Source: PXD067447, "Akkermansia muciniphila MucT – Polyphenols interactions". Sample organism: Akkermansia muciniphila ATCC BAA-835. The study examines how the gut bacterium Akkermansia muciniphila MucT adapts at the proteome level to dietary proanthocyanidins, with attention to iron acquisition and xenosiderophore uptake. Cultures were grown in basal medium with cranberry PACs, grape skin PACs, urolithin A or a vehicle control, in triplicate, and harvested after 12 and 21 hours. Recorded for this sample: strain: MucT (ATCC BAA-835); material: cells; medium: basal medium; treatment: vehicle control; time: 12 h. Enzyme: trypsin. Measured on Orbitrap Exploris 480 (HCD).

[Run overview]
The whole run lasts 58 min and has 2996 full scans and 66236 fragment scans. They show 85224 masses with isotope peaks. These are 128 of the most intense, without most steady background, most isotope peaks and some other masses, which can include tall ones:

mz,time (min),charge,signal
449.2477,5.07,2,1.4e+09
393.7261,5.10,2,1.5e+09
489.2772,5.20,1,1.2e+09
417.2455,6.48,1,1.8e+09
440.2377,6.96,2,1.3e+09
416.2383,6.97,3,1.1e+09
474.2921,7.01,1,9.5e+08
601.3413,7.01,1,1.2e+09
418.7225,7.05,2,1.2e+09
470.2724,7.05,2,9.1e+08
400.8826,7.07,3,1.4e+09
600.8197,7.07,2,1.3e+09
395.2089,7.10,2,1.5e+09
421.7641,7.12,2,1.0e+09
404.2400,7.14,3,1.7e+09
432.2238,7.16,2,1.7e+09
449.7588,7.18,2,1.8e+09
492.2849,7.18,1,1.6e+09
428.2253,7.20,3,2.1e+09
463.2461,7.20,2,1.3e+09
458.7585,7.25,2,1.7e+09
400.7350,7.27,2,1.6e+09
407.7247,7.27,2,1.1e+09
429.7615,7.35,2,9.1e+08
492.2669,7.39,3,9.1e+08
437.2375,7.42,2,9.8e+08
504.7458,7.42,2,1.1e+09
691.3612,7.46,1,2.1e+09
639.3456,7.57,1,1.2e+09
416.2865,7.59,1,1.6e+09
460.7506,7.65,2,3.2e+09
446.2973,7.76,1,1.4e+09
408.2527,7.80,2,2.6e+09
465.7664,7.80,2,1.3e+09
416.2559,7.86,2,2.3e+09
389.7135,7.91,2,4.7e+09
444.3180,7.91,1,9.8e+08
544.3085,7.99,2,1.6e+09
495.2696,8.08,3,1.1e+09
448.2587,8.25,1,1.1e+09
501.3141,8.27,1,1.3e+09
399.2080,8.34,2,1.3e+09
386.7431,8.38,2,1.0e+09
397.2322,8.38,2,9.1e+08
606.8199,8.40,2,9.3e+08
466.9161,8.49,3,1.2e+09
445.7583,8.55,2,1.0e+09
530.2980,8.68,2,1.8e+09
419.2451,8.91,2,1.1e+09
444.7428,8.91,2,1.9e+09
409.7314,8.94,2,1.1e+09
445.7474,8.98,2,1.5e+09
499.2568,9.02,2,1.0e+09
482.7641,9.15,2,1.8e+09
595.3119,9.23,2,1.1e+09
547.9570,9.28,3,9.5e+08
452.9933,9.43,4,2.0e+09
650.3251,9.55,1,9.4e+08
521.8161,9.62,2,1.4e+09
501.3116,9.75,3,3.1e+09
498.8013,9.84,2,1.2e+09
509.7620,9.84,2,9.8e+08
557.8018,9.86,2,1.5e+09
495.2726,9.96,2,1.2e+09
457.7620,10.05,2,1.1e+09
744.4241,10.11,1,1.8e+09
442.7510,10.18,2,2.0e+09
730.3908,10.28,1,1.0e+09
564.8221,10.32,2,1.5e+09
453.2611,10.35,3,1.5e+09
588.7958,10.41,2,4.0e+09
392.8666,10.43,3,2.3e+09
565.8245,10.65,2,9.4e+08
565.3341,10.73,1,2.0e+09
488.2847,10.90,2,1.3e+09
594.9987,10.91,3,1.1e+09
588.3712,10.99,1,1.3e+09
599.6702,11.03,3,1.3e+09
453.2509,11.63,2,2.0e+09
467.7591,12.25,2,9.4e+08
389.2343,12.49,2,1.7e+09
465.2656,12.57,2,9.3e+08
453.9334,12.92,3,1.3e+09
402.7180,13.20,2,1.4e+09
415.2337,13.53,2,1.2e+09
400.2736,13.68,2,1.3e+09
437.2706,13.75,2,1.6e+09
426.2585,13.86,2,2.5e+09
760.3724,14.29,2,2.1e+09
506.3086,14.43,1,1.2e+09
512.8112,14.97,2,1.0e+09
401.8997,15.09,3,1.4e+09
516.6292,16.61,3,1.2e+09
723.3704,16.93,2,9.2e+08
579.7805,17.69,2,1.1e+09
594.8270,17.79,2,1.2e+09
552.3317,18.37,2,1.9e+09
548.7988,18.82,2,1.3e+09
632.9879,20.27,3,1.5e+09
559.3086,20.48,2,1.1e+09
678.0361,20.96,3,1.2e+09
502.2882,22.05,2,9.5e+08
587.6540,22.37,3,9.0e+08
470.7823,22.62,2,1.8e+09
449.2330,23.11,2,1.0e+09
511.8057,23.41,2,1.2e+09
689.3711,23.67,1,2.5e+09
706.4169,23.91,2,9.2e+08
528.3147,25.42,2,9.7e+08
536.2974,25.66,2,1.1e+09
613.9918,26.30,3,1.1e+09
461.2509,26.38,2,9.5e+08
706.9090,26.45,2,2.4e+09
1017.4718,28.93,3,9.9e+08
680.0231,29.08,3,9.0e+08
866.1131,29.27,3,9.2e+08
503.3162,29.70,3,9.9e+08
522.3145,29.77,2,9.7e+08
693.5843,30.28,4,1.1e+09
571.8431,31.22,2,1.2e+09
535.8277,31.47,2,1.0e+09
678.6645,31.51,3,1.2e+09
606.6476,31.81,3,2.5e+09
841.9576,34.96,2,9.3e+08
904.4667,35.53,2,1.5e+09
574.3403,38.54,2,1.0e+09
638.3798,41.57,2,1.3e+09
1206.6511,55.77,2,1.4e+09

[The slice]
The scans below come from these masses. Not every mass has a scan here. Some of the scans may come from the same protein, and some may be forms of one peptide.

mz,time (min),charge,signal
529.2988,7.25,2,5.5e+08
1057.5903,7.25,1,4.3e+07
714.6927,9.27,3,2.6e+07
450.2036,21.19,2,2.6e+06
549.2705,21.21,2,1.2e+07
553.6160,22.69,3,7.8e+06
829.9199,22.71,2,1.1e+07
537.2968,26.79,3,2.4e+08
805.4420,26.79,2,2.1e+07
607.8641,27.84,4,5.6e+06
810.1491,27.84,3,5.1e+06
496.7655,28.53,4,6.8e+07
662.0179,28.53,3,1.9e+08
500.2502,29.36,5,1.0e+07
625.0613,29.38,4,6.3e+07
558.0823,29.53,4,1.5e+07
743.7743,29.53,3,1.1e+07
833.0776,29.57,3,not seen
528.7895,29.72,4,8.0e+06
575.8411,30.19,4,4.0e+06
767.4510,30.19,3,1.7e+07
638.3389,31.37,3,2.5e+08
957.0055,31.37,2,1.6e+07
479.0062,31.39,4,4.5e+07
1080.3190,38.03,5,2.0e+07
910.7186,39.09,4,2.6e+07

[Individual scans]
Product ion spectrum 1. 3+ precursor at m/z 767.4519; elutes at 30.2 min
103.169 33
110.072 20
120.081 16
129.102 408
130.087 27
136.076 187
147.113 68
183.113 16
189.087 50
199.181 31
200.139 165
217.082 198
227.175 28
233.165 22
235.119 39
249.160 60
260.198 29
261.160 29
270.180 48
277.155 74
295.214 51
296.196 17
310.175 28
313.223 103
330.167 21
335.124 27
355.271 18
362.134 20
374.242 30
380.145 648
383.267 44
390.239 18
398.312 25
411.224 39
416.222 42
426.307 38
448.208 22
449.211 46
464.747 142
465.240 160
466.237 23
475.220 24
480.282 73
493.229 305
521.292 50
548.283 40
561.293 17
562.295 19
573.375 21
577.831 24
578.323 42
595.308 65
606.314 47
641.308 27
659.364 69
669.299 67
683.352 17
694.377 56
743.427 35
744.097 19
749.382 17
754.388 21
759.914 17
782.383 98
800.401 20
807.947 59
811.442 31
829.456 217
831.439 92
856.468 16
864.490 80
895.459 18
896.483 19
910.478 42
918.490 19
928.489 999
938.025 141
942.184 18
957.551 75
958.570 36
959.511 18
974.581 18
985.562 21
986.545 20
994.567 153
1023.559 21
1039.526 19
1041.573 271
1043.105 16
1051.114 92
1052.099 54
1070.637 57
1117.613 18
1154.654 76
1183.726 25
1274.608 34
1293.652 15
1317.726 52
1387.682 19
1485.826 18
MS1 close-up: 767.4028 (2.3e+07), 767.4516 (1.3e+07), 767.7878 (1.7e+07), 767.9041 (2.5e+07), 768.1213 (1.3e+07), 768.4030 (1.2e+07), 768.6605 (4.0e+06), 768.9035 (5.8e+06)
Labelled peaks: y(1) (147.113), y(2) (310.175), y(3) (411.224), y(4) (548.283), y(7) (829.456), y(8) (957.551), y(9) (1070.637), y(10) (1183.726), y(13)^2 (743.427), y(14)^2 (807.947), y(15)^2 (864.490), y(16)^2 (938.025), y(17)^2 (994.567), y(18)^2 (1051.114), b(2) (200.139), b(3) (313.223), b(4) (426.307), b(5) (573.375), b(10) (1117.613), y(1)-H2O (129.102), y(1)-NH3 (130.087), y(7)-H2O (811.442), y(17)-H2O^2 (985.562), b(2)-NH3 (183.113), b(3)-H2O (295.214), b(3)-NH3 (296.196), a(4) (398.312), int. LES (330.167), int. KIL (355.271), int. ILF (374.242), int. PAIHTY (683.352), immonium H (110.072), immonium F (120.081), immonium Y (136.076)
Leading candidate: AKILFLESNTLLKPAIHTYK
Probability: 99%
Protein: Transcriptional regulator, MarR family with acetyltransferase activity (Amuc_0834, B2UQD2)

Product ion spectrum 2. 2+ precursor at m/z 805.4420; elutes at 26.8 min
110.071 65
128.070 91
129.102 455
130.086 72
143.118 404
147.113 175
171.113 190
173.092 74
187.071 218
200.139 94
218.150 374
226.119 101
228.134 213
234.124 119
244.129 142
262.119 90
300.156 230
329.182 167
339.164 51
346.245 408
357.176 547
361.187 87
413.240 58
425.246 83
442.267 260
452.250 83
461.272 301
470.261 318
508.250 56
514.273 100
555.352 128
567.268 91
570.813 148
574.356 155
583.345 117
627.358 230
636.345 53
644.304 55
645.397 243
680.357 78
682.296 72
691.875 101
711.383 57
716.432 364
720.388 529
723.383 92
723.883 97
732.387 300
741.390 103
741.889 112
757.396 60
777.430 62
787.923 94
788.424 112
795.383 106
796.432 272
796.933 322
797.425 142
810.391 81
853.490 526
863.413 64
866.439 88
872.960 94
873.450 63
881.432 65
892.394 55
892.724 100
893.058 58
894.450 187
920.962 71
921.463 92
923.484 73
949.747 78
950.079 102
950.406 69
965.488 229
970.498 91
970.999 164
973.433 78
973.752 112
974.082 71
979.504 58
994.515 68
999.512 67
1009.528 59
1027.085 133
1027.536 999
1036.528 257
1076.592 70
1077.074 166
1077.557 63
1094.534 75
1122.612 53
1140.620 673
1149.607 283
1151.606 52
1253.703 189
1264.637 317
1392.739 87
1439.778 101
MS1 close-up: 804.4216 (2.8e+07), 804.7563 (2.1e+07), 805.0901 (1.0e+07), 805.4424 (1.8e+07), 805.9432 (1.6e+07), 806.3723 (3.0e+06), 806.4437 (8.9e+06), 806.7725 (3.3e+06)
Labelled peaks: y(1) (147.113), y(2) (218.150), y(3) (346.245), y(4) (461.272), y(5) (574.356), y(6) (645.397), y(7) (716.432), y(8) (853.490), y(9) (1027.536), y(9)^2 (514.273), y(10) (1140.620), y(10)^2 (570.813), y(11) (1253.703), y(11)^2 (627.358), y(12)^2 (691.875), y(13) (1439.778), y(13)^2 (720.388), b(2) (171.113), b(3) (228.134), b(4) (357.176), b(5) (470.261), b(6) (583.345), b(7) (757.396), b(8) (894.450), b(9) (965.488), b(10) (1036.528), b(11) (1149.607), b(12) (1264.637), b(13) (1392.739), b(14)^2 (732.387), y(1)-H2O (129.102), y(1)-NH3 (130.086), y(9)-H2O (1009.528), y(10)-H2O (1122.612), y(13)-H2O^2 (711.383), b(4)-H2O (339.164), b(5)-H2O (452.250), b(14)-H2O^2 (723.383), a(2) (143.118), a(3) (200.139), a(4) (329.182), a(5) (442.267), a(6) (555.352), precursor-H2O^2 (796.432), precursor-NH3^2 (796.933), int. GE (187.071), int. DK (244.129), int. IGE (300.156), int. IGEI (413.240), immonium H (110.071), b(14)-H2O^2 isotope (723.883)
Leading candidate: GIGEILC[+71.0371]HAAIDKAK
Probability: 90%
Protein: Transcriptional regulator, MarR family with acetyltransferase activity (Amuc_0834, B2UQD2)

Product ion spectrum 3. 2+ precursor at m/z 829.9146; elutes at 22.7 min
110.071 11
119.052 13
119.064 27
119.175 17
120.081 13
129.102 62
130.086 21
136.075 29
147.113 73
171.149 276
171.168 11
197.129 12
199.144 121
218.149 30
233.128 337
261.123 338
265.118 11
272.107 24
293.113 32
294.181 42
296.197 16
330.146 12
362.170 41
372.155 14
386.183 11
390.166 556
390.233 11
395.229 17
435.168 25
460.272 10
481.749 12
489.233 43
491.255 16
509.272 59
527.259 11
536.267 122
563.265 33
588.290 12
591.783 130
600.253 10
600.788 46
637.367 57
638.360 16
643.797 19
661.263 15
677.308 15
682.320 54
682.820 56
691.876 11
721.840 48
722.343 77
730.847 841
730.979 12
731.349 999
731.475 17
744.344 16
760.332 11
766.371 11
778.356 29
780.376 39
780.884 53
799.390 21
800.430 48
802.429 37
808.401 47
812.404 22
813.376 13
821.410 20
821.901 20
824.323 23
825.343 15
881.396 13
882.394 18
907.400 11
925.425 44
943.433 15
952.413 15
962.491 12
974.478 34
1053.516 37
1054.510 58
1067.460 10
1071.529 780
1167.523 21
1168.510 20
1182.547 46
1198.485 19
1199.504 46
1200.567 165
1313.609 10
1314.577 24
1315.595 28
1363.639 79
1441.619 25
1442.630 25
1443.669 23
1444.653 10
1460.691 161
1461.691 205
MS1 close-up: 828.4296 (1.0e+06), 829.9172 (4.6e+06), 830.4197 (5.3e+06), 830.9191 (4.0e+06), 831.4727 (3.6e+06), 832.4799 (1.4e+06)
Labelled peaks: y(1) (147.113), y(2) (294.181), y(3) (395.229), y(4) (509.272), y(5) (637.367), y(6) (800.430), y(7) (974.478), y(8) (1071.529), y(8)^2 (536.267), y(9) (1200.567), y(9)^2 (600.788), y(10) (1363.639), y(10)^2 (682.320), y(11) (1460.691), y(11)^2 (730.847), y(12)^2 (780.376), b(2) (199.144), b(3) (296.197), y(1)-H2O (129.102), y(1)-NH3 (130.086), y(8)-H2O (1053.516), y(8)-NH3 (1054.510), y(8)-H2O^2 (527.259), y(9)-H2O^2 (591.783), y(11)-NH3 (1443.669), y(11)-H2O^2 (721.840), a(2) (171.149), precursor-NH3^2 (821.410), int. VP (197.129), int. PY-CO (233.128), int. PY (261.123), int. YE-CO (265.118), int. PC[+71.0371] (272.107), int. YE (293.113), int. PYE-H2O (372.155), int. PYE (390.166), int. PC[+71.0371]Y (435.168), int. VPYE (489.233), int. PC[+71.0371]YK (563.265), int. PYEPC[+71.0371] (661.263), int. PC[+71.0371]YKN (677.308), int. PC[+71.0371]YKNT (778.356), int. PYEPC[+71.0371]Y (824.323), immonium F (120.081), immonium Y (136.075), y(10)^2 isotope (682.820), y(11)-H2O^2 isotope (722.343), y(11)^2 isotope (731.349), y(12)^2 isotope (780.884), y(11) isotope (1461.691)
Leading candidate: VVPYEPC[+71.0371]YKNTFK
Probability: 90%
Protein: Transcriptional regulator, MarR family with acetyltransferase activity (Amuc_0834, B2UQD2)

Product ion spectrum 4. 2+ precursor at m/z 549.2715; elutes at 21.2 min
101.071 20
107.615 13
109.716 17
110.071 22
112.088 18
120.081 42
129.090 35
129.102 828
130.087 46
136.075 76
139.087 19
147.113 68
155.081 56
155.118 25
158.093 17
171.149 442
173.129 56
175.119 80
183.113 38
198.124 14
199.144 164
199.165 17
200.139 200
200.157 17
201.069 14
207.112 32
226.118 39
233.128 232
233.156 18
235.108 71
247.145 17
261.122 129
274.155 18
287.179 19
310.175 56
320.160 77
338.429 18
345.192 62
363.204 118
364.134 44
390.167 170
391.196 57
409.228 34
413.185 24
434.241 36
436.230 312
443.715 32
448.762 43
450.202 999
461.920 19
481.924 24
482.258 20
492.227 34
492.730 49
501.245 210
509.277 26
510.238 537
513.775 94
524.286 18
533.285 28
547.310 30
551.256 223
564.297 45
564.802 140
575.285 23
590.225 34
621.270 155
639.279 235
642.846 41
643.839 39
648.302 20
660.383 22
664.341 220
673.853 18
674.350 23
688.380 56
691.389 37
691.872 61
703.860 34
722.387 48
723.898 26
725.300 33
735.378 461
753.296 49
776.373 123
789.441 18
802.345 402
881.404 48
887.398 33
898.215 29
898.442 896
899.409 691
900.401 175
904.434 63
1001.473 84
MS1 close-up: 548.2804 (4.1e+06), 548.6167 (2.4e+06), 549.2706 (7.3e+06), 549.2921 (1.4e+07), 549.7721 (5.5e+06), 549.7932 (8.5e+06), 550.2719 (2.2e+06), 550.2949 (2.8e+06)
Compared with scan 3, this peptide measures about 561.29 Da lighter. Recurring here: scan 3's b(2) and y(1). Shifted by that mass, divided by the ion's charge: that scan's y(7) to 413.185 (y(3) here), y(8) to 510.238 (y(4) here), y(9) to 639.279 (y(5) here), y(10) to 802.345 (y(6) here), y(11)^2 to 450.202 (y(7)^2 here).
Labelled peaks: y(1) (147.113), y(2) (310.175), y(3) (413.185), y(4) (510.238), y(5) (639.279), y(6) (802.345), y(7)^2 (450.202), b(2) (199.144), y(1)-H2O (129.102), y(1)-NH3 (130.087), y(4)-H2O (492.227), y(5)-H2O (621.270), a(2) (171.149), int. PCY (364.134), int. PYE (390.167), int. PYEPC (590.225), int. PYEPCY (753.296), immonium Y (136.075)
Leading candidate: VVPYEPCYK
Probability: 99%
Protein: Transcriptional regulator, MarR family with acetyltransferase activity (Amuc_0834, B2UQD2)

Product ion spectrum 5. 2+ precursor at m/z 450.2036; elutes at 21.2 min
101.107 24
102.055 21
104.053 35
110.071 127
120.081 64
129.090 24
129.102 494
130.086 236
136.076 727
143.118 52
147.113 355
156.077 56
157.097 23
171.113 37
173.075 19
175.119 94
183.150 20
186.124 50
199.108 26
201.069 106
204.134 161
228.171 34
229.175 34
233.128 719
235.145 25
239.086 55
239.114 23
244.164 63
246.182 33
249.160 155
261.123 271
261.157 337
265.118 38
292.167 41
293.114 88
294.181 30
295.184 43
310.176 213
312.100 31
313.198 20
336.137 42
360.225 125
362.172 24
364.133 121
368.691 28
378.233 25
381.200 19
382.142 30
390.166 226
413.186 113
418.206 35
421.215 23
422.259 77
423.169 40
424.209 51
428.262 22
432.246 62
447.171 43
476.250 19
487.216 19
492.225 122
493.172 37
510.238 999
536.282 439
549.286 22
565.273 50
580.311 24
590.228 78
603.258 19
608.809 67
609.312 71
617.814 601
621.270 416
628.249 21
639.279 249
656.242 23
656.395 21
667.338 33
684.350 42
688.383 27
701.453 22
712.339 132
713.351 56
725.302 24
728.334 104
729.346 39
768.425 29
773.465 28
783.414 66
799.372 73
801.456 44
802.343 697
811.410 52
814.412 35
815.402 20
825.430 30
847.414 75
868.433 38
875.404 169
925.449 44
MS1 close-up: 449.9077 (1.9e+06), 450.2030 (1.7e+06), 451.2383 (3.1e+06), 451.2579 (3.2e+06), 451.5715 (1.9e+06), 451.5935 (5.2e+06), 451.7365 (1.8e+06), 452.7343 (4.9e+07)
Compared with scan 4, the neutral mass is about 198.14 Da lighter. The two peak together, so the shorter may have broken off the longer in the ion source. The peaks in common include that scan's y(1), y(2), y(3), y(4), y(5) and y(6).
Labelled peaks: y(1) (147.113), y(2) (310.176), y(3) (413.186), y(4) (510.238), y(5) (639.279), y(6) (802.343), b(2) (261.123), b(3) (390.166), b(4) (487.216), b(5) (590.228), y(1)-H2O (129.102), y(1)-NH3 (130.086), y(2)-H2O (292.167), y(4)-H2O (492.225), y(5)-H2O (621.270), a(2) (233.128), a(3) (362.172), int. PC-CO (173.075), int. PC (201.069), int. YE-CO (265.118), int. YE (293.114), int. PCY (364.133), int. YEPC (493.172), immonium K (101.107), immonium E (102.055), immonium Y (136.076)
Leading candidate: PYEPCYK
Probability: 99%
Protein: Transcriptional regulator, MarR family with acetyltransferase activity (Amuc_0834, B2UQD2)

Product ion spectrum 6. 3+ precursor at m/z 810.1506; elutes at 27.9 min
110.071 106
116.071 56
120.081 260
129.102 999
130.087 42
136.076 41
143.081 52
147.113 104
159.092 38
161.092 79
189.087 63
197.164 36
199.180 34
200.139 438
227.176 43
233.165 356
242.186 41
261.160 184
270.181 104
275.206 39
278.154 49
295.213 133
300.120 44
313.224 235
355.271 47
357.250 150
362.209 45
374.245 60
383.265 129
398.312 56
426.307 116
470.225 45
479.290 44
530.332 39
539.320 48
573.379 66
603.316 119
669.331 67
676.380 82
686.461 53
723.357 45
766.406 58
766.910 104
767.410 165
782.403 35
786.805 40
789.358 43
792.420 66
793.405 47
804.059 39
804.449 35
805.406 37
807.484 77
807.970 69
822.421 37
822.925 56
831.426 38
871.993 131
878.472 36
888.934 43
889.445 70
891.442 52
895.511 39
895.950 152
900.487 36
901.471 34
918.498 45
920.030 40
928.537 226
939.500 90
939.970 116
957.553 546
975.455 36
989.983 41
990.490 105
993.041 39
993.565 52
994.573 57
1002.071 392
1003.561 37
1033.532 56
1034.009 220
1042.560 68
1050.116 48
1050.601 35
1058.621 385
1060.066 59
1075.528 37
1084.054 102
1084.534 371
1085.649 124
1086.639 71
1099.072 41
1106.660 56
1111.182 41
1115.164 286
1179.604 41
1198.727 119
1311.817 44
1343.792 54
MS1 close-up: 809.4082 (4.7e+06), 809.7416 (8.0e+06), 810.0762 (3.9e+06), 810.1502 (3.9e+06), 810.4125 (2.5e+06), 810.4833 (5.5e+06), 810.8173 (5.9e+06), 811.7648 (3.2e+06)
Against scan 1, this peptide measures about 128.10 Da heavier. Shared peaks include scan 1's b(2), b(3), b(4), b(5) and y(1). Moved by the same mass: scan 1's y(3) to 539.320 (y(4) here), y(4) to 676.380 (y(5) here), y(7) to 957.553 (y(8) here), y(8) to 1085.649 (y(9) here), y(9) to 1198.727 (y(10) here).
Labelled peaks: y(1) (147.113), y(2) (275.206), y(4) (539.320), y(5) (676.380), y(8) (957.553), y(9) (1085.649), y(10) (1198.727), y(11) (1311.817), y(15)^2 (871.993), y(16)^2 (928.537), y(17)^2 (1002.071), y(18)^2 (1058.621), y(19)^2 (1115.164), b(2) (200.139), b(3) (313.224), b(4) (426.307), b(5) (573.379), b(6) (686.461), b(12) (1343.792), y(1)-H2O (129.102), y(1)-NH3 (130.087), y(4)-H2O^2 (261.160), y(16)-NH3^2 (920.030), y(17)-NH3^2 (993.565), b(3)-H2O (295.213), a(4) (398.312), int. IL-CO (199.180), int. IL (227.176), int. KI (242.186), int. KIL (355.271), int. ILF (374.245), immonium H (110.071), immonium F (120.081), immonium Y (136.076)
Leading candidate: AKILFLESNTLLKPAIHTYKK
Probability: 99%
Protein: Transcriptional regulator, MarR family with acetyltransferase activity (Amuc_0834, B2UQD2)

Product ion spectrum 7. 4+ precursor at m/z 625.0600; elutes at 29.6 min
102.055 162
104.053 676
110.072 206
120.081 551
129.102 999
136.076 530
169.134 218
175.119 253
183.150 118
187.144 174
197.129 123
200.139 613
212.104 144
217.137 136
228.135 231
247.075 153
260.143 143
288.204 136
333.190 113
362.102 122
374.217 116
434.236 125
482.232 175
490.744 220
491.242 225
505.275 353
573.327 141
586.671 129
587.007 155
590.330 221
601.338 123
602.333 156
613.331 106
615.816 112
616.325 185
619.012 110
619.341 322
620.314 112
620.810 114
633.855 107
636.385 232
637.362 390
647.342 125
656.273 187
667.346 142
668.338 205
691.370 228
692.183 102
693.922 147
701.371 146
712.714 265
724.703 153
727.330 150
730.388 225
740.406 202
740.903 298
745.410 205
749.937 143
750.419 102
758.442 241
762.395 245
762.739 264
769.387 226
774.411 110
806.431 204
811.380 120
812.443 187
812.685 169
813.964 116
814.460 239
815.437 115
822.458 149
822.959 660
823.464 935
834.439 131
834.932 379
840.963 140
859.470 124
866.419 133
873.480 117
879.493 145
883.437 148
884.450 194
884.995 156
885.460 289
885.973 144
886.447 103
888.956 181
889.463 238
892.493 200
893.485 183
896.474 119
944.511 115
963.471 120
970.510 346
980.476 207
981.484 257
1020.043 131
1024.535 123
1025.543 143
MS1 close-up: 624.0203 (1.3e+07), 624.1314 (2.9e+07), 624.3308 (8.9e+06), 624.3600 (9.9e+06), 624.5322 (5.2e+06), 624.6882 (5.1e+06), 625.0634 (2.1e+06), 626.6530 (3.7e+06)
Labelled peaks: y(7) (774.411), y(8) (873.480), y(9) (944.511), y(14)^2 (749.937), y(17)^2 (970.510), y(17)^3 (647.342), y(18)^2 (1020.043), y(19)^3 (712.714), b(2) (247.075), b(3) (362.102), y(1)-H2O (129.102), y(6)-NH3 (620.314), y(15)-H2O^2 (822.458), y(15)-NH3^2 (822.959), precursor-NH3^4 (620.810), immonium E (102.055), immonium M (104.053), immonium H (110.072), immonium Y (136.076), y(15)-NH3^2 isotope (823.464)
Leading candidate: MDDPVYDYELAKLAVHPHAQGK
Probability: 90%
Protein: Transcriptional regulator, MarR family with acetyltransferase activity (Amuc_0834, B2UQD2)

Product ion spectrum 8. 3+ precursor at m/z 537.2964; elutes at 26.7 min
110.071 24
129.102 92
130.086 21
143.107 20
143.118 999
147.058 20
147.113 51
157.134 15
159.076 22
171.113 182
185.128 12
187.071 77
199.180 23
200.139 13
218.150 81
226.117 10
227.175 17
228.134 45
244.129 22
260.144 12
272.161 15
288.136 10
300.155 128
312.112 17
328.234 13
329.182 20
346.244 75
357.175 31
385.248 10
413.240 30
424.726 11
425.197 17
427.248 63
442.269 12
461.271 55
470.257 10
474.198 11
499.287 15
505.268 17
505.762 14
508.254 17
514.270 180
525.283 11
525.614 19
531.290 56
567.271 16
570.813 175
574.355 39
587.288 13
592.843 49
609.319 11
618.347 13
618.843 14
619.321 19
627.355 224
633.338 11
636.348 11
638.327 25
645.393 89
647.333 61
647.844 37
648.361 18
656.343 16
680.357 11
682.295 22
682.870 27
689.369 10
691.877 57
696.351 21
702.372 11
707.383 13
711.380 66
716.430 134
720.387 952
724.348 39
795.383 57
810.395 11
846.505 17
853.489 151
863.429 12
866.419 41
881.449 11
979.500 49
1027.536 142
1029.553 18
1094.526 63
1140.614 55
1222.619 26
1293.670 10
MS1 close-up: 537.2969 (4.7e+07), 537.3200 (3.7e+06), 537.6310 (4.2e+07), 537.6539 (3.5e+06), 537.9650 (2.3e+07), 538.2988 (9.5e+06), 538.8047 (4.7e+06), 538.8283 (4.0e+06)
The same neutral mass as scan 2, at another charge and at about the same time. Shared peaks include scan 2's y(8), y(9), y(9)^2, y(10), y(10)^2, y(11)^2, y(12)^2 and y(13)^2.
Labelled peaks: y(1) (147.113), y(2) (218.150), y(3) (346.244), y(4) (461.271), y(5) (574.355), y(6) (645.393), y(7) (716.430), y(8) (853.489), y(8)^2 (427.248), y(9) (1027.536), y(9)^2 (514.270), y(10) (1140.614), y(10)^2 (570.813), y(11)^2 (627.355), y(12)^2 (691.877), y(13)^2 (720.387), b(2) (171.113), b(3) (228.134), b(4) (357.175), b(5) (470.257), y(1)-H2O (129.102), y(1)-NH3 (130.086), y(3)-H2O (328.234), y(9)-H2O^2 (505.268), y(9)-NH3^2 (505.762), y(11)-H2O^2 (618.347), y(11)-NH3^2 (618.843), y(12)-H2O^2 (682.870), y(13)-H2O^2 (711.380), a(2) (143.118), a(3) (200.139), a(4) (329.182), precursor-H2O^3 (531.290), int. AI-CO (157.134), int. GE-CO (159.076), int. AI (185.128), int. GE (187.071), int. IL-CO (199.180), int. IL (227.175), int. DK (244.129), int. LC[+71.0371]-CO (260.144), int. LC[+71.0371] (288.136), int. IGE (300.155), int. C[+71.0371]H (312.112), int. IGEI (413.240), int. LC[+71.0371]H (425.197), immonium H (110.071)
Leading candidate: GIGEILC[+71.0371]HAAIDKAK
Probability: 90%
Protein: Transcriptional regulator, MarR family with acetyltransferase activity (Amuc_0834, B2UQD2)

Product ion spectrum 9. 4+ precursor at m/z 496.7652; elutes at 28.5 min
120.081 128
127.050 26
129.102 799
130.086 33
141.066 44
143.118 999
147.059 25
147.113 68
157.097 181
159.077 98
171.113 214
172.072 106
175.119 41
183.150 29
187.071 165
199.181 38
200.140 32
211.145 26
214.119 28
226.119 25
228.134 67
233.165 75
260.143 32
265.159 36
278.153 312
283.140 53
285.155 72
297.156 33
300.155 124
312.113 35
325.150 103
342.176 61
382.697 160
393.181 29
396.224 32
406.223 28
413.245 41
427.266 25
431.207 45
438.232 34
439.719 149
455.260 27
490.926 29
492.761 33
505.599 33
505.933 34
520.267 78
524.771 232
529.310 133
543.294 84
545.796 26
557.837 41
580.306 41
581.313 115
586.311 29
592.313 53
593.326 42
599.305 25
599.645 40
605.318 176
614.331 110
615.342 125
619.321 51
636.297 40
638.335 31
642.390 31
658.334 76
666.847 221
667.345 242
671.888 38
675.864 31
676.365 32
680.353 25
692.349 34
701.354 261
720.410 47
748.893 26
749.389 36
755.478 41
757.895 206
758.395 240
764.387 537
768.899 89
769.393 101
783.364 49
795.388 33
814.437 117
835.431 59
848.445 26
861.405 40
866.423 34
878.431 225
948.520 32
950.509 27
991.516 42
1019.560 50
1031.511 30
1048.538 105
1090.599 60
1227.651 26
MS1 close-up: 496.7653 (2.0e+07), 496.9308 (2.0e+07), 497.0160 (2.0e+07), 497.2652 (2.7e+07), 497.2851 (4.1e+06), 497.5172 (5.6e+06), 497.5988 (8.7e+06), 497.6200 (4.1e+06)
Against scan 2, this peptide measures about 374.16 Da heavier. Shared peaks include scan 2's b(2), b(3) and y(1). Moved by the same mass: scan 2's y(2) to 592.313 (y(5) here), y(3) to 720.410 (y(6) here), y(4) to 835.431 (y(7) here), y(5) to 948.520 (y(8) here), y(6) to 1019.560 (y(9) here).
Labelled peaks: y(1) (147.113), y(2) (278.153), y(3) (393.181), y(5) (592.313), y(6) (720.410), y(7) (835.431), y(8) (948.520), y(9) (1019.560), y(10) (1090.599), y(10)^2 (545.796), y(11) (1227.651), y(11)^2 (614.331), y(12)^2 (701.354), y(13)^2 (757.895), y(13)^3 (505.599), y(14)^2 (814.437), y(14)^3 (543.294), y(15)^3 (586.311), y(16)^3 (605.318), b(2) (171.113), b(3) (228.134), y(1)-H2O (129.102), y(1)-NH3 (130.086), y(2)-H2O (260.143), y(12)-H2O^2 (692.349), y(13)-H2O^2 (748.893), y(13)-NH3^2 (749.389), a(2) (143.118), a(3) (200.140), int. IGE (300.155), y(13)^3 isotope (505.933), y(13)^2 isotope (758.395)
Leading candidate: GIGEILC[+71.0371]HAAIDKAKDMK
Probability: 90%
Protein: Transcriptional regulator, MarR family with acetyltransferase activity (Amuc_0834, B2UQD2)

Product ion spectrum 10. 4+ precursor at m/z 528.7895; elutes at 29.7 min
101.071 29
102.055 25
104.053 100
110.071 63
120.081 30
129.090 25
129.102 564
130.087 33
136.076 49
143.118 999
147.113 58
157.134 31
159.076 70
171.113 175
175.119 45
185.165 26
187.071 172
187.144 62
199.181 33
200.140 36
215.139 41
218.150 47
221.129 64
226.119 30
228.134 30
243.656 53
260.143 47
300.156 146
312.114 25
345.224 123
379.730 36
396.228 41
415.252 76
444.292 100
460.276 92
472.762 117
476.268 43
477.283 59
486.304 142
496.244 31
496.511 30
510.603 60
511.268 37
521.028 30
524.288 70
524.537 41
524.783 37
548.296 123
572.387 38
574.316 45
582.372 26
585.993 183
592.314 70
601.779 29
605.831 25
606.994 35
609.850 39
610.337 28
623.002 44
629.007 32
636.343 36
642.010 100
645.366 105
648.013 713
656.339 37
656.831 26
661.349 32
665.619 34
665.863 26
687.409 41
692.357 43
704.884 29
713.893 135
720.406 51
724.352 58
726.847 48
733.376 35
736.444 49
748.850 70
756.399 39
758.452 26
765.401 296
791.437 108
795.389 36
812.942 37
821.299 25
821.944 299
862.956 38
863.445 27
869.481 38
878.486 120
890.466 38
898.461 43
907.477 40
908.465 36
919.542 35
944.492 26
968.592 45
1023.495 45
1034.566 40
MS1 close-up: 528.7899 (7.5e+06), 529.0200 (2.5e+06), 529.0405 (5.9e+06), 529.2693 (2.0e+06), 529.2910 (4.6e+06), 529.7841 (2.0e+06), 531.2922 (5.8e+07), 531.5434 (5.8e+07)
Against scan 9, the neutral mass is about 128.10 Da heavier. The peaks in common include that scan's b(2), b(3) and y(1). Shifted by that mass, divided by the ion's charge: that scan's y(5) to 720.406 (y(6) here), y(10)^2 to 609.850 (y(11)^2 here), y(12)^2 to 765.401 (y(14)^2 here), y(13)^2 to 821.944 (y(15)^2 here), y(13)^3 to 548.296 (y(15)^3 here).
Labelled peaks: y(1) (147.113), y(2) (218.150), y(4) (477.283), y(5) (592.314), y(6) (720.406), y(7) (791.437), y(7)^2 (396.228), y(8) (919.542), y(8)^2 (460.276), y(9) (1034.566), y(11)^2 (609.850), y(12)^2 (645.366), y(13)^2 (713.893), y(13)^3 (476.268), y(14)^2 (765.401), y(14)^3 (510.603), y(15)^2 (821.944), y(15)^3 (548.296), y(16)^2 (878.486), y(16)^3 (585.993), y(17)^3 (629.007), y(18)^3 (648.013), b(2) (171.113), b(3) (228.134), b(13)^2 (661.349), y(1)-H2O (129.102), y(1)-NH3 (130.087), y(13)-H2O^2 (704.884), y(14)-H2O^2 (756.399), y(15)-H2O^2 (812.942), y(16)-H2O^2 (869.481), a(2) (143.118), a(3) (200.140), precursor-H2O^4 (524.288), precursor-NH3^4 (524.537), int. GE-CO (159.076), int. GE (187.071), int. MK (260.143), int. IGE (300.156), int. CHA (312.114), immonium E (102.055), immonium M (104.053), immonium H (110.071), precursor-NH3^4 isotope (524.783)
Leading candidate: GIGEILCHAAIDKAKDMKAK
Probability: 99%
Protein: Transcriptional regulator, MarR family with acetyltransferase activity (Amuc_0834, B2UQD2)

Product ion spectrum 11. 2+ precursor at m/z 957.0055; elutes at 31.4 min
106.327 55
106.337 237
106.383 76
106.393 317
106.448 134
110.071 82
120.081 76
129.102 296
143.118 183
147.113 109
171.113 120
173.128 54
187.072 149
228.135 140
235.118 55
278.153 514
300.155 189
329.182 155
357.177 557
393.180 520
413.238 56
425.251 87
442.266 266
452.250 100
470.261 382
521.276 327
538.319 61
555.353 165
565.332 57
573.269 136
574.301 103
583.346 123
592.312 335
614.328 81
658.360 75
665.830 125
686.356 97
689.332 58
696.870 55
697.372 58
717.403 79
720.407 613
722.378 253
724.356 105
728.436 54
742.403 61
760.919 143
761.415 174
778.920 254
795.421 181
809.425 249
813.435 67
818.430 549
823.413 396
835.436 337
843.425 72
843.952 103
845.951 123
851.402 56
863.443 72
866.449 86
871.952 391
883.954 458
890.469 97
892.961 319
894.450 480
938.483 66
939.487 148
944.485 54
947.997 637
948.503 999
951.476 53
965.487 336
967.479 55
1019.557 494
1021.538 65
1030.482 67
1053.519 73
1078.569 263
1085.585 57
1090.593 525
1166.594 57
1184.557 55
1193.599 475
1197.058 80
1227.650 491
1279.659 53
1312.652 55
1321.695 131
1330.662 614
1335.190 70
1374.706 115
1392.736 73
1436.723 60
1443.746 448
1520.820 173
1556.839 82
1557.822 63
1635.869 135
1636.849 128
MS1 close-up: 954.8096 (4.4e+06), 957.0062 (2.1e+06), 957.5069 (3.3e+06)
Compared with scan 9, the neutral mass is about 71.04 Da lighter. Recurring here: that scan's y(3), y(5), y(6), y(7), y(9), y(10), y(11) and y(11)^2. Moved by the same mass, divided by the ion's charge: that scan's y(12)^2 to 665.830, y(13)^2 to 722.378, y(14)^2 to 778.920.
Labelled peaks: y(1) (147.113), y(2) (278.153), y(3) (393.180), y(4) (521.276), y(5) (592.312), y(6) (720.407), y(7) (835.436), y(9) (1019.557), y(10) (1090.593), y(11) (1227.650), y(11)^2 (614.328), y(12) (1330.662), y(12)^2 (665.830), y(13) (1443.746), y(13)^2 (722.378), y(14) (1556.839), y(14)^2 (778.920), y(16)^2 (871.952), b(2) (171.113), b(3) (228.135), b(4) (357.177), b(5) (470.261), b(6) (583.346), b(7) (686.356), b(8) (823.413), b(9) (894.450), b(10) (965.487), b(11) (1078.569), b(12) (1193.599), b(13) (1321.695), b(14) (1392.736), b(14)^2 (696.870), b(15) (1520.820), b(15)^2 (760.919), b(16)^2 (818.430), b(17)^2 (883.954), y(1)-H2O (129.102), y(5)-H2O (574.301), y(12)-H2O (1312.652), y(16)-NH3^2 (863.443), b(5)-H2O (452.250), b(6)-H2O (565.332), b(16)-H2O^2 (809.425), a(2) (143.118), a(4) (329.182), a(5) (442.266), a(6) (555.353), a(7) (658.360), a(8) (795.421), precursor-H2O^2 (947.997), int. GE (187.072), int. IGE (300.155), int. IGEI (413.238), immonium H (110.071), b(14)^2 isotope (697.372), b(15)^2 isotope (761.415), precursor-H2O^2 isotope (948.503)
Leading candidate: GIGEILCHAAIDKAKDMK
Probability: 99%
Protein: Transcriptional regulator, MarR family with acetyltransferase activity (Amuc_0834, B2UQD2)

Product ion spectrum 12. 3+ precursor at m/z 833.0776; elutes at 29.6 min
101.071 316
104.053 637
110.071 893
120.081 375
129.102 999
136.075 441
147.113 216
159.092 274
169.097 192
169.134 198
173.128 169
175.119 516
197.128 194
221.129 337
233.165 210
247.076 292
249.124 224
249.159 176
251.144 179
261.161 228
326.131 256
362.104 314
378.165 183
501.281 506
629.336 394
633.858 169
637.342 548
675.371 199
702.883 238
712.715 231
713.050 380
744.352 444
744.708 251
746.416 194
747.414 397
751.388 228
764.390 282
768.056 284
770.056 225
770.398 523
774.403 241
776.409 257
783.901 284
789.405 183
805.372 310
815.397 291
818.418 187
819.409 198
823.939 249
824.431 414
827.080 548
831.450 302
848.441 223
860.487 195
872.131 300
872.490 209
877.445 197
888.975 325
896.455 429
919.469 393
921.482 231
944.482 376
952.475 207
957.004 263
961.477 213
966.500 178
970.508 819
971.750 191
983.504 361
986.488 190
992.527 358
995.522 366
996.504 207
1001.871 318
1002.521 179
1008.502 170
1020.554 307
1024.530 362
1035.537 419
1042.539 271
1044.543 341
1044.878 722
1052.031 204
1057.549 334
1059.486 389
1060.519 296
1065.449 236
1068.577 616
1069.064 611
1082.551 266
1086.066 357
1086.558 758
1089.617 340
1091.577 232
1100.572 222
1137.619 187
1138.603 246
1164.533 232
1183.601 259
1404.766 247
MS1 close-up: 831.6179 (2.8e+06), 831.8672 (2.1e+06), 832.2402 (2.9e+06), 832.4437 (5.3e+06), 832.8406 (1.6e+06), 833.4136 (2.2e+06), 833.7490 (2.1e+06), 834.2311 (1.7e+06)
The same neutral mass as scan 7, at another charge and at about the same time. Recurring here: that scan's b(2), b(3), y(7), y(17)^2 and y(19)^3.
Labelled peaks: y(1) (147.113), y(6) (637.342), y(7) (774.403), y(16)^2 (888.975), y(17)^2 (970.508), y(19)^2 (1068.577), y(19)^3 (712.715), y(21)^2 (1183.601), y(21)^3 (789.405), b(2) (247.076), b(3) (362.104), y(1)-H2O (129.102), precursor-H2O^3 (827.080), int. VYD (378.165), immonium Q (101.071), immonium M (104.053), immonium H (110.071), immonium Y (136.075), y(19)^3 isotope (713.050)
Leading candidate: MDDPVYDYELAKLAVHPHAQGK
Probability: 90%
Protein: Transcriptional regulator, MarR family with acetyltransferase activity (Amuc_0834, B2UQD2)

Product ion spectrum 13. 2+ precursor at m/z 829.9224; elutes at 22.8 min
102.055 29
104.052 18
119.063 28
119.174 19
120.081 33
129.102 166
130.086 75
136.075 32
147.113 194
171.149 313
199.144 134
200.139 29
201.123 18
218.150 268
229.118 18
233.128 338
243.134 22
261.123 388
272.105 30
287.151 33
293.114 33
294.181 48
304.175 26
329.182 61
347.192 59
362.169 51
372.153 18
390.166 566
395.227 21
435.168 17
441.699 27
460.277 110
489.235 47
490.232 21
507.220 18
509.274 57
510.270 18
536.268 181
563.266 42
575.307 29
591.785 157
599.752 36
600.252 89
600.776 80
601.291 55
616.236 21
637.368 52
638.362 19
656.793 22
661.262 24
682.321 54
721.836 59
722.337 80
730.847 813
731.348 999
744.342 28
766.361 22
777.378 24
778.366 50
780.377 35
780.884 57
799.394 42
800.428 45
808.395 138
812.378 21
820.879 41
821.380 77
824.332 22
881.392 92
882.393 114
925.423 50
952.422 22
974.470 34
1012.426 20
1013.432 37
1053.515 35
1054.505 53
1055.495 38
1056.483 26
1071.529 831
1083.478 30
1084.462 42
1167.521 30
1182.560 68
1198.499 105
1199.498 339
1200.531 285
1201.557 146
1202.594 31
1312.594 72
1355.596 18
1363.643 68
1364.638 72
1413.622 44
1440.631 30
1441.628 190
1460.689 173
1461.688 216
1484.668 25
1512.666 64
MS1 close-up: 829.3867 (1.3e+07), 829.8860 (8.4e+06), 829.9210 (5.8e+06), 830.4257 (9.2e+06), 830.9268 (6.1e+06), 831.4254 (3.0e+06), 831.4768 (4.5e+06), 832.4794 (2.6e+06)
The same precursor as scan 3 and at about the same time. The peaks in common include scan 3's y(7), y(8), y(8)^2, y(10), y(10)^2, y(11), y(11)^2 and y(12)^2.
Labelled peaks: y(1) (147.113), y(2) (294.181), y(3) (395.227), y(4) (509.274), y(5) (637.368), y(6) (800.428), y(7) (974.470), y(8) (1071.529), y(8)^2 (536.268), y(10) (1363.643), y(10)^2 (682.321), y(11) (1460.689), y(11)^2 (730.847), y(12)^2 (780.377), b(2) (199.144), y(1)-H2O (129.102), y(1)-NH3 (130.086), y(8)-H2O (1053.515), y(8)-NH3 (1054.505), y(9)-H2O (1182.560), y(9)-H2O^2 (591.785), y(11)-H2O^2 (721.836), y(11)-NH3^2 (722.337), a(2) (171.149), int. PYE-H2O (372.153), int. PYE (390.166), int. PC[+71.0371]Y (435.168), int. VPYE (489.235), int. PC[+71.0371]YK (563.266), int. PYEPC[+71.0371] (661.262), int. PYEPC[+71.0371]Y (824.332), immonium E (102.055), immonium F (120.081), immonium Y (136.075), y(11)^2 isotope (731.348), y(12)^2 isotope (780.884), y(10) isotope (1364.638), y(11) isotope (1461.688)
Leading candidate: VVPYEPC[+71.0371]YKNTFK
Probability: 90%
Protein: Transcriptional regulator, MarR family with acetyltransferase activity (Amuc_0834, B2UQD2)

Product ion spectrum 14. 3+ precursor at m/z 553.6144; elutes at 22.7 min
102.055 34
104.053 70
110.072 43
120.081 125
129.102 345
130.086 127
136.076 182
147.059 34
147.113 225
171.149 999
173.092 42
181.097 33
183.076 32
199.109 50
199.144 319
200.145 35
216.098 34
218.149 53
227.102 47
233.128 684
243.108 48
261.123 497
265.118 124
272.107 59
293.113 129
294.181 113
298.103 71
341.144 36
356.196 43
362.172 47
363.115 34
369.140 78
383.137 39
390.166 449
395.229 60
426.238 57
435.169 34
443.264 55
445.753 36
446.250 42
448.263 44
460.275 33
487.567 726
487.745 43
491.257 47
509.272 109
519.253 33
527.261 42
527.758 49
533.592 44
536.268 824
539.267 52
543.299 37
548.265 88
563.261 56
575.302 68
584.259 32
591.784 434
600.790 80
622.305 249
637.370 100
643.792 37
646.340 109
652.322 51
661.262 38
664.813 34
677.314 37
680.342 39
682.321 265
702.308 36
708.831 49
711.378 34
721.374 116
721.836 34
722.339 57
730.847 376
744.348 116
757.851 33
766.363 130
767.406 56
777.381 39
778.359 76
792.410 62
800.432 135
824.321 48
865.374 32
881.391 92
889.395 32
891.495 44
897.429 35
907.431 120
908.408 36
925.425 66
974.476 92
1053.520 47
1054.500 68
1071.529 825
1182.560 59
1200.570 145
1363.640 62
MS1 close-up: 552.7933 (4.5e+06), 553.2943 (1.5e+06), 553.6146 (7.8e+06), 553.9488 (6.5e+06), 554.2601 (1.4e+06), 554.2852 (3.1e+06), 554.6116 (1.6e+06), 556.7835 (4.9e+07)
Same neutral mass as scan 3, in a different charge state and at about the same time. The peaks in common include scan 3's y(7), y(8), y(8)^2, y(9), y(9)^2, y(10), y(10)^2 and y(11)^2.
Labelled peaks: y(1) (147.113), y(2) (294.181), y(3) (395.229), y(4) (509.272), y(5) (637.370), y(6) (800.432), y(7) (974.476), y(7)^2 (487.745), y(8) (1071.529), y(8)^2 (536.268), y(9) (1200.570), y(9)^2 (600.790), y(10) (1363.640), y(10)^2 (682.321), y(11)^2 (730.847), y(11)^3 (487.567), b(2) (199.144), y(1)-H2O (129.102), y(1)-NH3 (130.086), y(4)-H2O (491.257), y(8)-H2O (1053.520), y(8)-NH3 (1054.500), y(8)-H2O^2 (527.261), y(8)-NH3^2 (527.758), y(9)-H2O (1182.560), y(9)-H2O^2 (591.784), y(11)-H2O^2 (721.836), y(11)-NH3^2 (722.339), a(2) (171.149), int. EP-CO (199.109), int. NT (216.098), int. EP (227.102), int. PY-CO (233.128), int. PY (261.123), int. YE-CO (265.118), int. PC[+71.0371] (272.107), int. YE (293.113), int. PYE (390.166), int. PC[+71.0371]Y (435.169), int. PC[+71.0371]YK (563.261), int. PYEPC[+71.0371] (661.262), int. PC[+71.0371]YKNT (778.359), immonium E (102.055), immonium F (120.081), immonium Y (136.076), b(2) isotope (200.145)
Leading candidate: VVPYEPC[+71.0371]YKNTFK
Probability: 90%
Protein: Transcriptional regulator, MarR family with acetyltransferase activity (Amuc_0834, B2UQD2)

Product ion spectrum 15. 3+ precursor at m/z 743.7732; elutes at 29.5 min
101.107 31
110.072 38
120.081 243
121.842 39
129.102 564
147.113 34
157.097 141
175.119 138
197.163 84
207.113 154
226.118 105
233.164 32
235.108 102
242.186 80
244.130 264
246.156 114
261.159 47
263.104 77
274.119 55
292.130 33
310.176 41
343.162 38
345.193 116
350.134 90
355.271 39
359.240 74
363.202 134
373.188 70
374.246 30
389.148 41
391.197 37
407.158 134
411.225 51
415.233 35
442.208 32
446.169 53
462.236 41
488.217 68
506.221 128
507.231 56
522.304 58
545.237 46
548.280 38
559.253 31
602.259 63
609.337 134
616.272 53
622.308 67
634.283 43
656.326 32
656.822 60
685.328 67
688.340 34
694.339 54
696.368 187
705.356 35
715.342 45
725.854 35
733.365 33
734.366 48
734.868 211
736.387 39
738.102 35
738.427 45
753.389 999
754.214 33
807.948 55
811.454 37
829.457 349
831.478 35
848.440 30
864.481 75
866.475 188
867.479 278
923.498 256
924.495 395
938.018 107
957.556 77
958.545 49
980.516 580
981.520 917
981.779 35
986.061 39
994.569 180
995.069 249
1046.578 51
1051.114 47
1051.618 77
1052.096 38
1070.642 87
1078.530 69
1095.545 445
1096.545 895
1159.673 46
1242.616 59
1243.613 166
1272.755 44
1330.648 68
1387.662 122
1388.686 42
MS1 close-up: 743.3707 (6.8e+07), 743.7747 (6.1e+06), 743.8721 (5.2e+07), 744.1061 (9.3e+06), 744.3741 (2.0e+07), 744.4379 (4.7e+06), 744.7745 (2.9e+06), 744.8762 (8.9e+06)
Compared with scan 1, the neutral mass is about 71.04 Da lighter. Recurring here: scan 1's y(7), y(8), y(9), y(14)^2, y(15)^2, y(16)^2, y(17)^2 and y(18)^2. Moved by the same mass: scan 1's b(3) to 242.186 (b(2) here), b(4) to 355.271 (b(3) here), b(10) to 1046.578 (b(9) here).
Labelled peaks: y(1) (147.113), y(2) (310.176), y(3) (411.225), y(4) (548.280), y(7) (829.457), y(7)^2 (415.233), y(8) (957.556), y(9) (1070.642), y(14)^2 (807.948), y(15)^2 (864.481), y(16)^2 (938.018), y(17)^2 (994.569), y(18)^2 (1051.114), b(2) (242.186), b(3) (355.271), b(9) (1046.578), b(10) (1159.673), b(11) (1272.755), y(1)-H2O (129.102), y(7)-H2O (811.454), y(17)-NH3^2 (986.061), a(1) (101.107), precursor-NH3^3 (738.102), immonium H (110.072), immonium F (120.081), y(17)^2 isotope (995.069), y(18)^2 isotope (1051.618)
Leading candidate: KILFLESNTLLKPAIHTYK
Probability: 90%
Protein: Transcriptional regulator, MarR family with acetyltransferase activity (Amuc_0834, B2UQD2)

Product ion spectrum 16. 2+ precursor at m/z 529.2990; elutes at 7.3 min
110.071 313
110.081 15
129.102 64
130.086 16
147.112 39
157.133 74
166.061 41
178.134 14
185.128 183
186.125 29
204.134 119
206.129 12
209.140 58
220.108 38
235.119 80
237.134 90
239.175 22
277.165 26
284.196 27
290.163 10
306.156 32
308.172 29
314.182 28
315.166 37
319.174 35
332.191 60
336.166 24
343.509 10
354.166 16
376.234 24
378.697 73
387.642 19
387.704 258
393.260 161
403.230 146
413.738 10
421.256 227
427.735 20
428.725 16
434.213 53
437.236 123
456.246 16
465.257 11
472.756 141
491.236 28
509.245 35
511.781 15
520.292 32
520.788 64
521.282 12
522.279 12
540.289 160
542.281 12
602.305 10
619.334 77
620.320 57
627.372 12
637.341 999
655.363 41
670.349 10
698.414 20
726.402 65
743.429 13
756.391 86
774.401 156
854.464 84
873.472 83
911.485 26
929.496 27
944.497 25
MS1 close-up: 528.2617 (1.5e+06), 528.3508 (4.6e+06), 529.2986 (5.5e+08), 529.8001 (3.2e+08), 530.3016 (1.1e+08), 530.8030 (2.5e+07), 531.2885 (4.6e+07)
Relative to scan 7, the neutral mass is about 1439.63 Da lighter. Recurring here: that scan's y(7), y(8) and y(9).
Labelled peaks: y(1) (147.112), y(2) (204.134), y(3) (332.191), y(4) (403.230), y(5) (540.289), y(6) (637.341), y(6)^2 (319.174), y(7) (774.401), y(7)^2 (387.704), y(8) (873.472), y(8)^2 (437.236), y(9) (944.497), y(9)^2 (472.756), b(2) (185.128), b(3) (284.196), b(4) (421.256), b(6) (655.363), b(7) (726.402), b(8) (854.464), b(8)^2 (427.735), b(9) (911.485), b(9)^2 (456.246), y(1)-H2O (129.102), y(1)-NH3 (130.086), y(2)-H2O (186.125), y(3)-H2O (314.182), y(3)-NH3 (315.166), y(6)-NH3 (620.320), y(8)-NH3^2 (428.725), a(2) (157.133), a(4) (393.260), a(6) (627.372), a(7) (698.414), precursor-H2O^2 (520.292), precursor-NH3^2 (520.788), int. VH-CO (209.140), int. HP (235.119), int. VH (237.134), int. PHA (306.156), int. AVH (308.172), int. PHAQ (434.213), int. PHAQG (491.236), immonium H (110.071)
Leading candidate: LAVHPHAQGK
Probability: 99%
Protein: Transcriptional regulator, MarR family with acetyltransferase activity (Amuc_0834, B2UQD2)

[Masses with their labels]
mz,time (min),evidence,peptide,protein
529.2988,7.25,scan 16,LAVHPHAQGK,"Transcriptional regulator, MarR family with acetyltransferase activity (B2UQD2)"
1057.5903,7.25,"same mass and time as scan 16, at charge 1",LAVHPHAQGK,"Transcriptional regulator, MarR family with acetyltransferase activity (B2UQD2)"
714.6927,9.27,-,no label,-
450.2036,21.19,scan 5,PYEPCYK,"Transcriptional regulator, MarR family with acetyltransferase activity (B2UQD2)"
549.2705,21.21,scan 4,VVPYEPCYK,"Transcriptional regulator, MarR family with acetyltransferase activity (B2UQD2)"
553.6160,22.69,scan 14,VVPYEPC[+71.0371]YKNTFK,"Transcriptional regulator, MarR family with acetyltransferase activity (B2UQD2)"
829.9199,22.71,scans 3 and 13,VVPYEPC[+71.0371]YKNTFK,"Transcriptional regulator, MarR family with acetyltransferase activity (B2UQD2)"
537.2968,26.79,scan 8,GIGEILC[+71.0371]HAAIDKAK,"Transcriptional regulator, MarR family with acetyltransferase activity (B2UQD2)"
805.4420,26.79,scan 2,GIGEILC[+71.0371]HAAIDKAK,"Transcriptional regulator, MarR family with acetyltransferase activity (B2UQD2)"
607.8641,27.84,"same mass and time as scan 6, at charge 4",AKILFLESNTLLKPAIHTYKK,"Transcriptional regulator, MarR family with acetyltransferase activity (B2UQD2)"
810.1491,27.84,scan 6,AKILFLESNTLLKPAIHTYKK,"Transcriptional regulator, MarR family with acetyltransferase activity (B2UQD2)"
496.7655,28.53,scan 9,GIGEILC[+71.0371]HAAIDKAKDMK,"Transcriptional regulator, MarR family with acetyltransferase activity (B2UQD2)"
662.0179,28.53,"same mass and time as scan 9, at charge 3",GIGEILC[+71.0371]HAAIDKAKDMK,"Transcriptional regulator, MarR family with acetyltransferase activity (B2UQD2)"
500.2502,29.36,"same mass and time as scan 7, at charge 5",MDDPVYDYELAKLAVHPHAQGK,"Transcriptional regulator, MarR family with acetyltransferase activity (B2UQD2)"
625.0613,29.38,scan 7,MDDPVYDYELAKLAVHPHAQGK,"Transcriptional regulator, MarR family with acetyltransferase activity (B2UQD2)"
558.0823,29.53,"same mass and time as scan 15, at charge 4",KILFLESNTLLKPAIHTYK,"Transcriptional regulator, MarR family with acetyltransferase activity (B2UQD2)"
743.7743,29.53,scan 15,KILFLESNTLLKPAIHTYK,"Transcriptional regulator, MarR family with acetyltransferase activity (B2UQD2)"
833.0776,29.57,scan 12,MDDPVYDYELAKLAVHPHAQGK,"Transcriptional regulator, MarR family with acetyltransferase activity (B2UQD2)"
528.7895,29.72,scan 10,GIGEILCHAAIDKAKDMKAK,"Transcriptional regulator, MarR family with acetyltransferase activity (B2UQD2)"
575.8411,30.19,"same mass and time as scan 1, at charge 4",AKILFLESNTLLKPAIHTYK,"Transcriptional regulator, MarR family with acetyltransferase activity (B2UQD2)"
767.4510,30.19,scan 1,AKILFLESNTLLKPAIHTYK,"Transcriptional regulator, MarR family with acetyltransferase activity (B2UQD2)"
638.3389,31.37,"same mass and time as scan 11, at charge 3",GIGEILCHAAIDKAKDMK,"Transcriptional regulator, MarR family with acetyltransferase activity (B2UQD2)"
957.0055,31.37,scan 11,GIGEILCHAAIDKAKDMK,"Transcriptional regulator, MarR family with acetyltransferase activity (B2UQD2)"
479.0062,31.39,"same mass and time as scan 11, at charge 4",GIGEILCHAAIDKAKDMK,"Transcriptional regulator, MarR family with acetyltransferase activity (B2UQD2)"
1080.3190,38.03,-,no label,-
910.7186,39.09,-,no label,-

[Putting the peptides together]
- Scans 1, 2, 3, 4, 5, 6, 7, 8, 9, 10, 11, 12, 13, 14, 15 and 16: 11 peptides of Transcriptional regulator, MarR family with acetyltransferase activity (Amuc_0834, B2UQD2). These scans cover residues 167-179 and 232-292 of its 318 residues.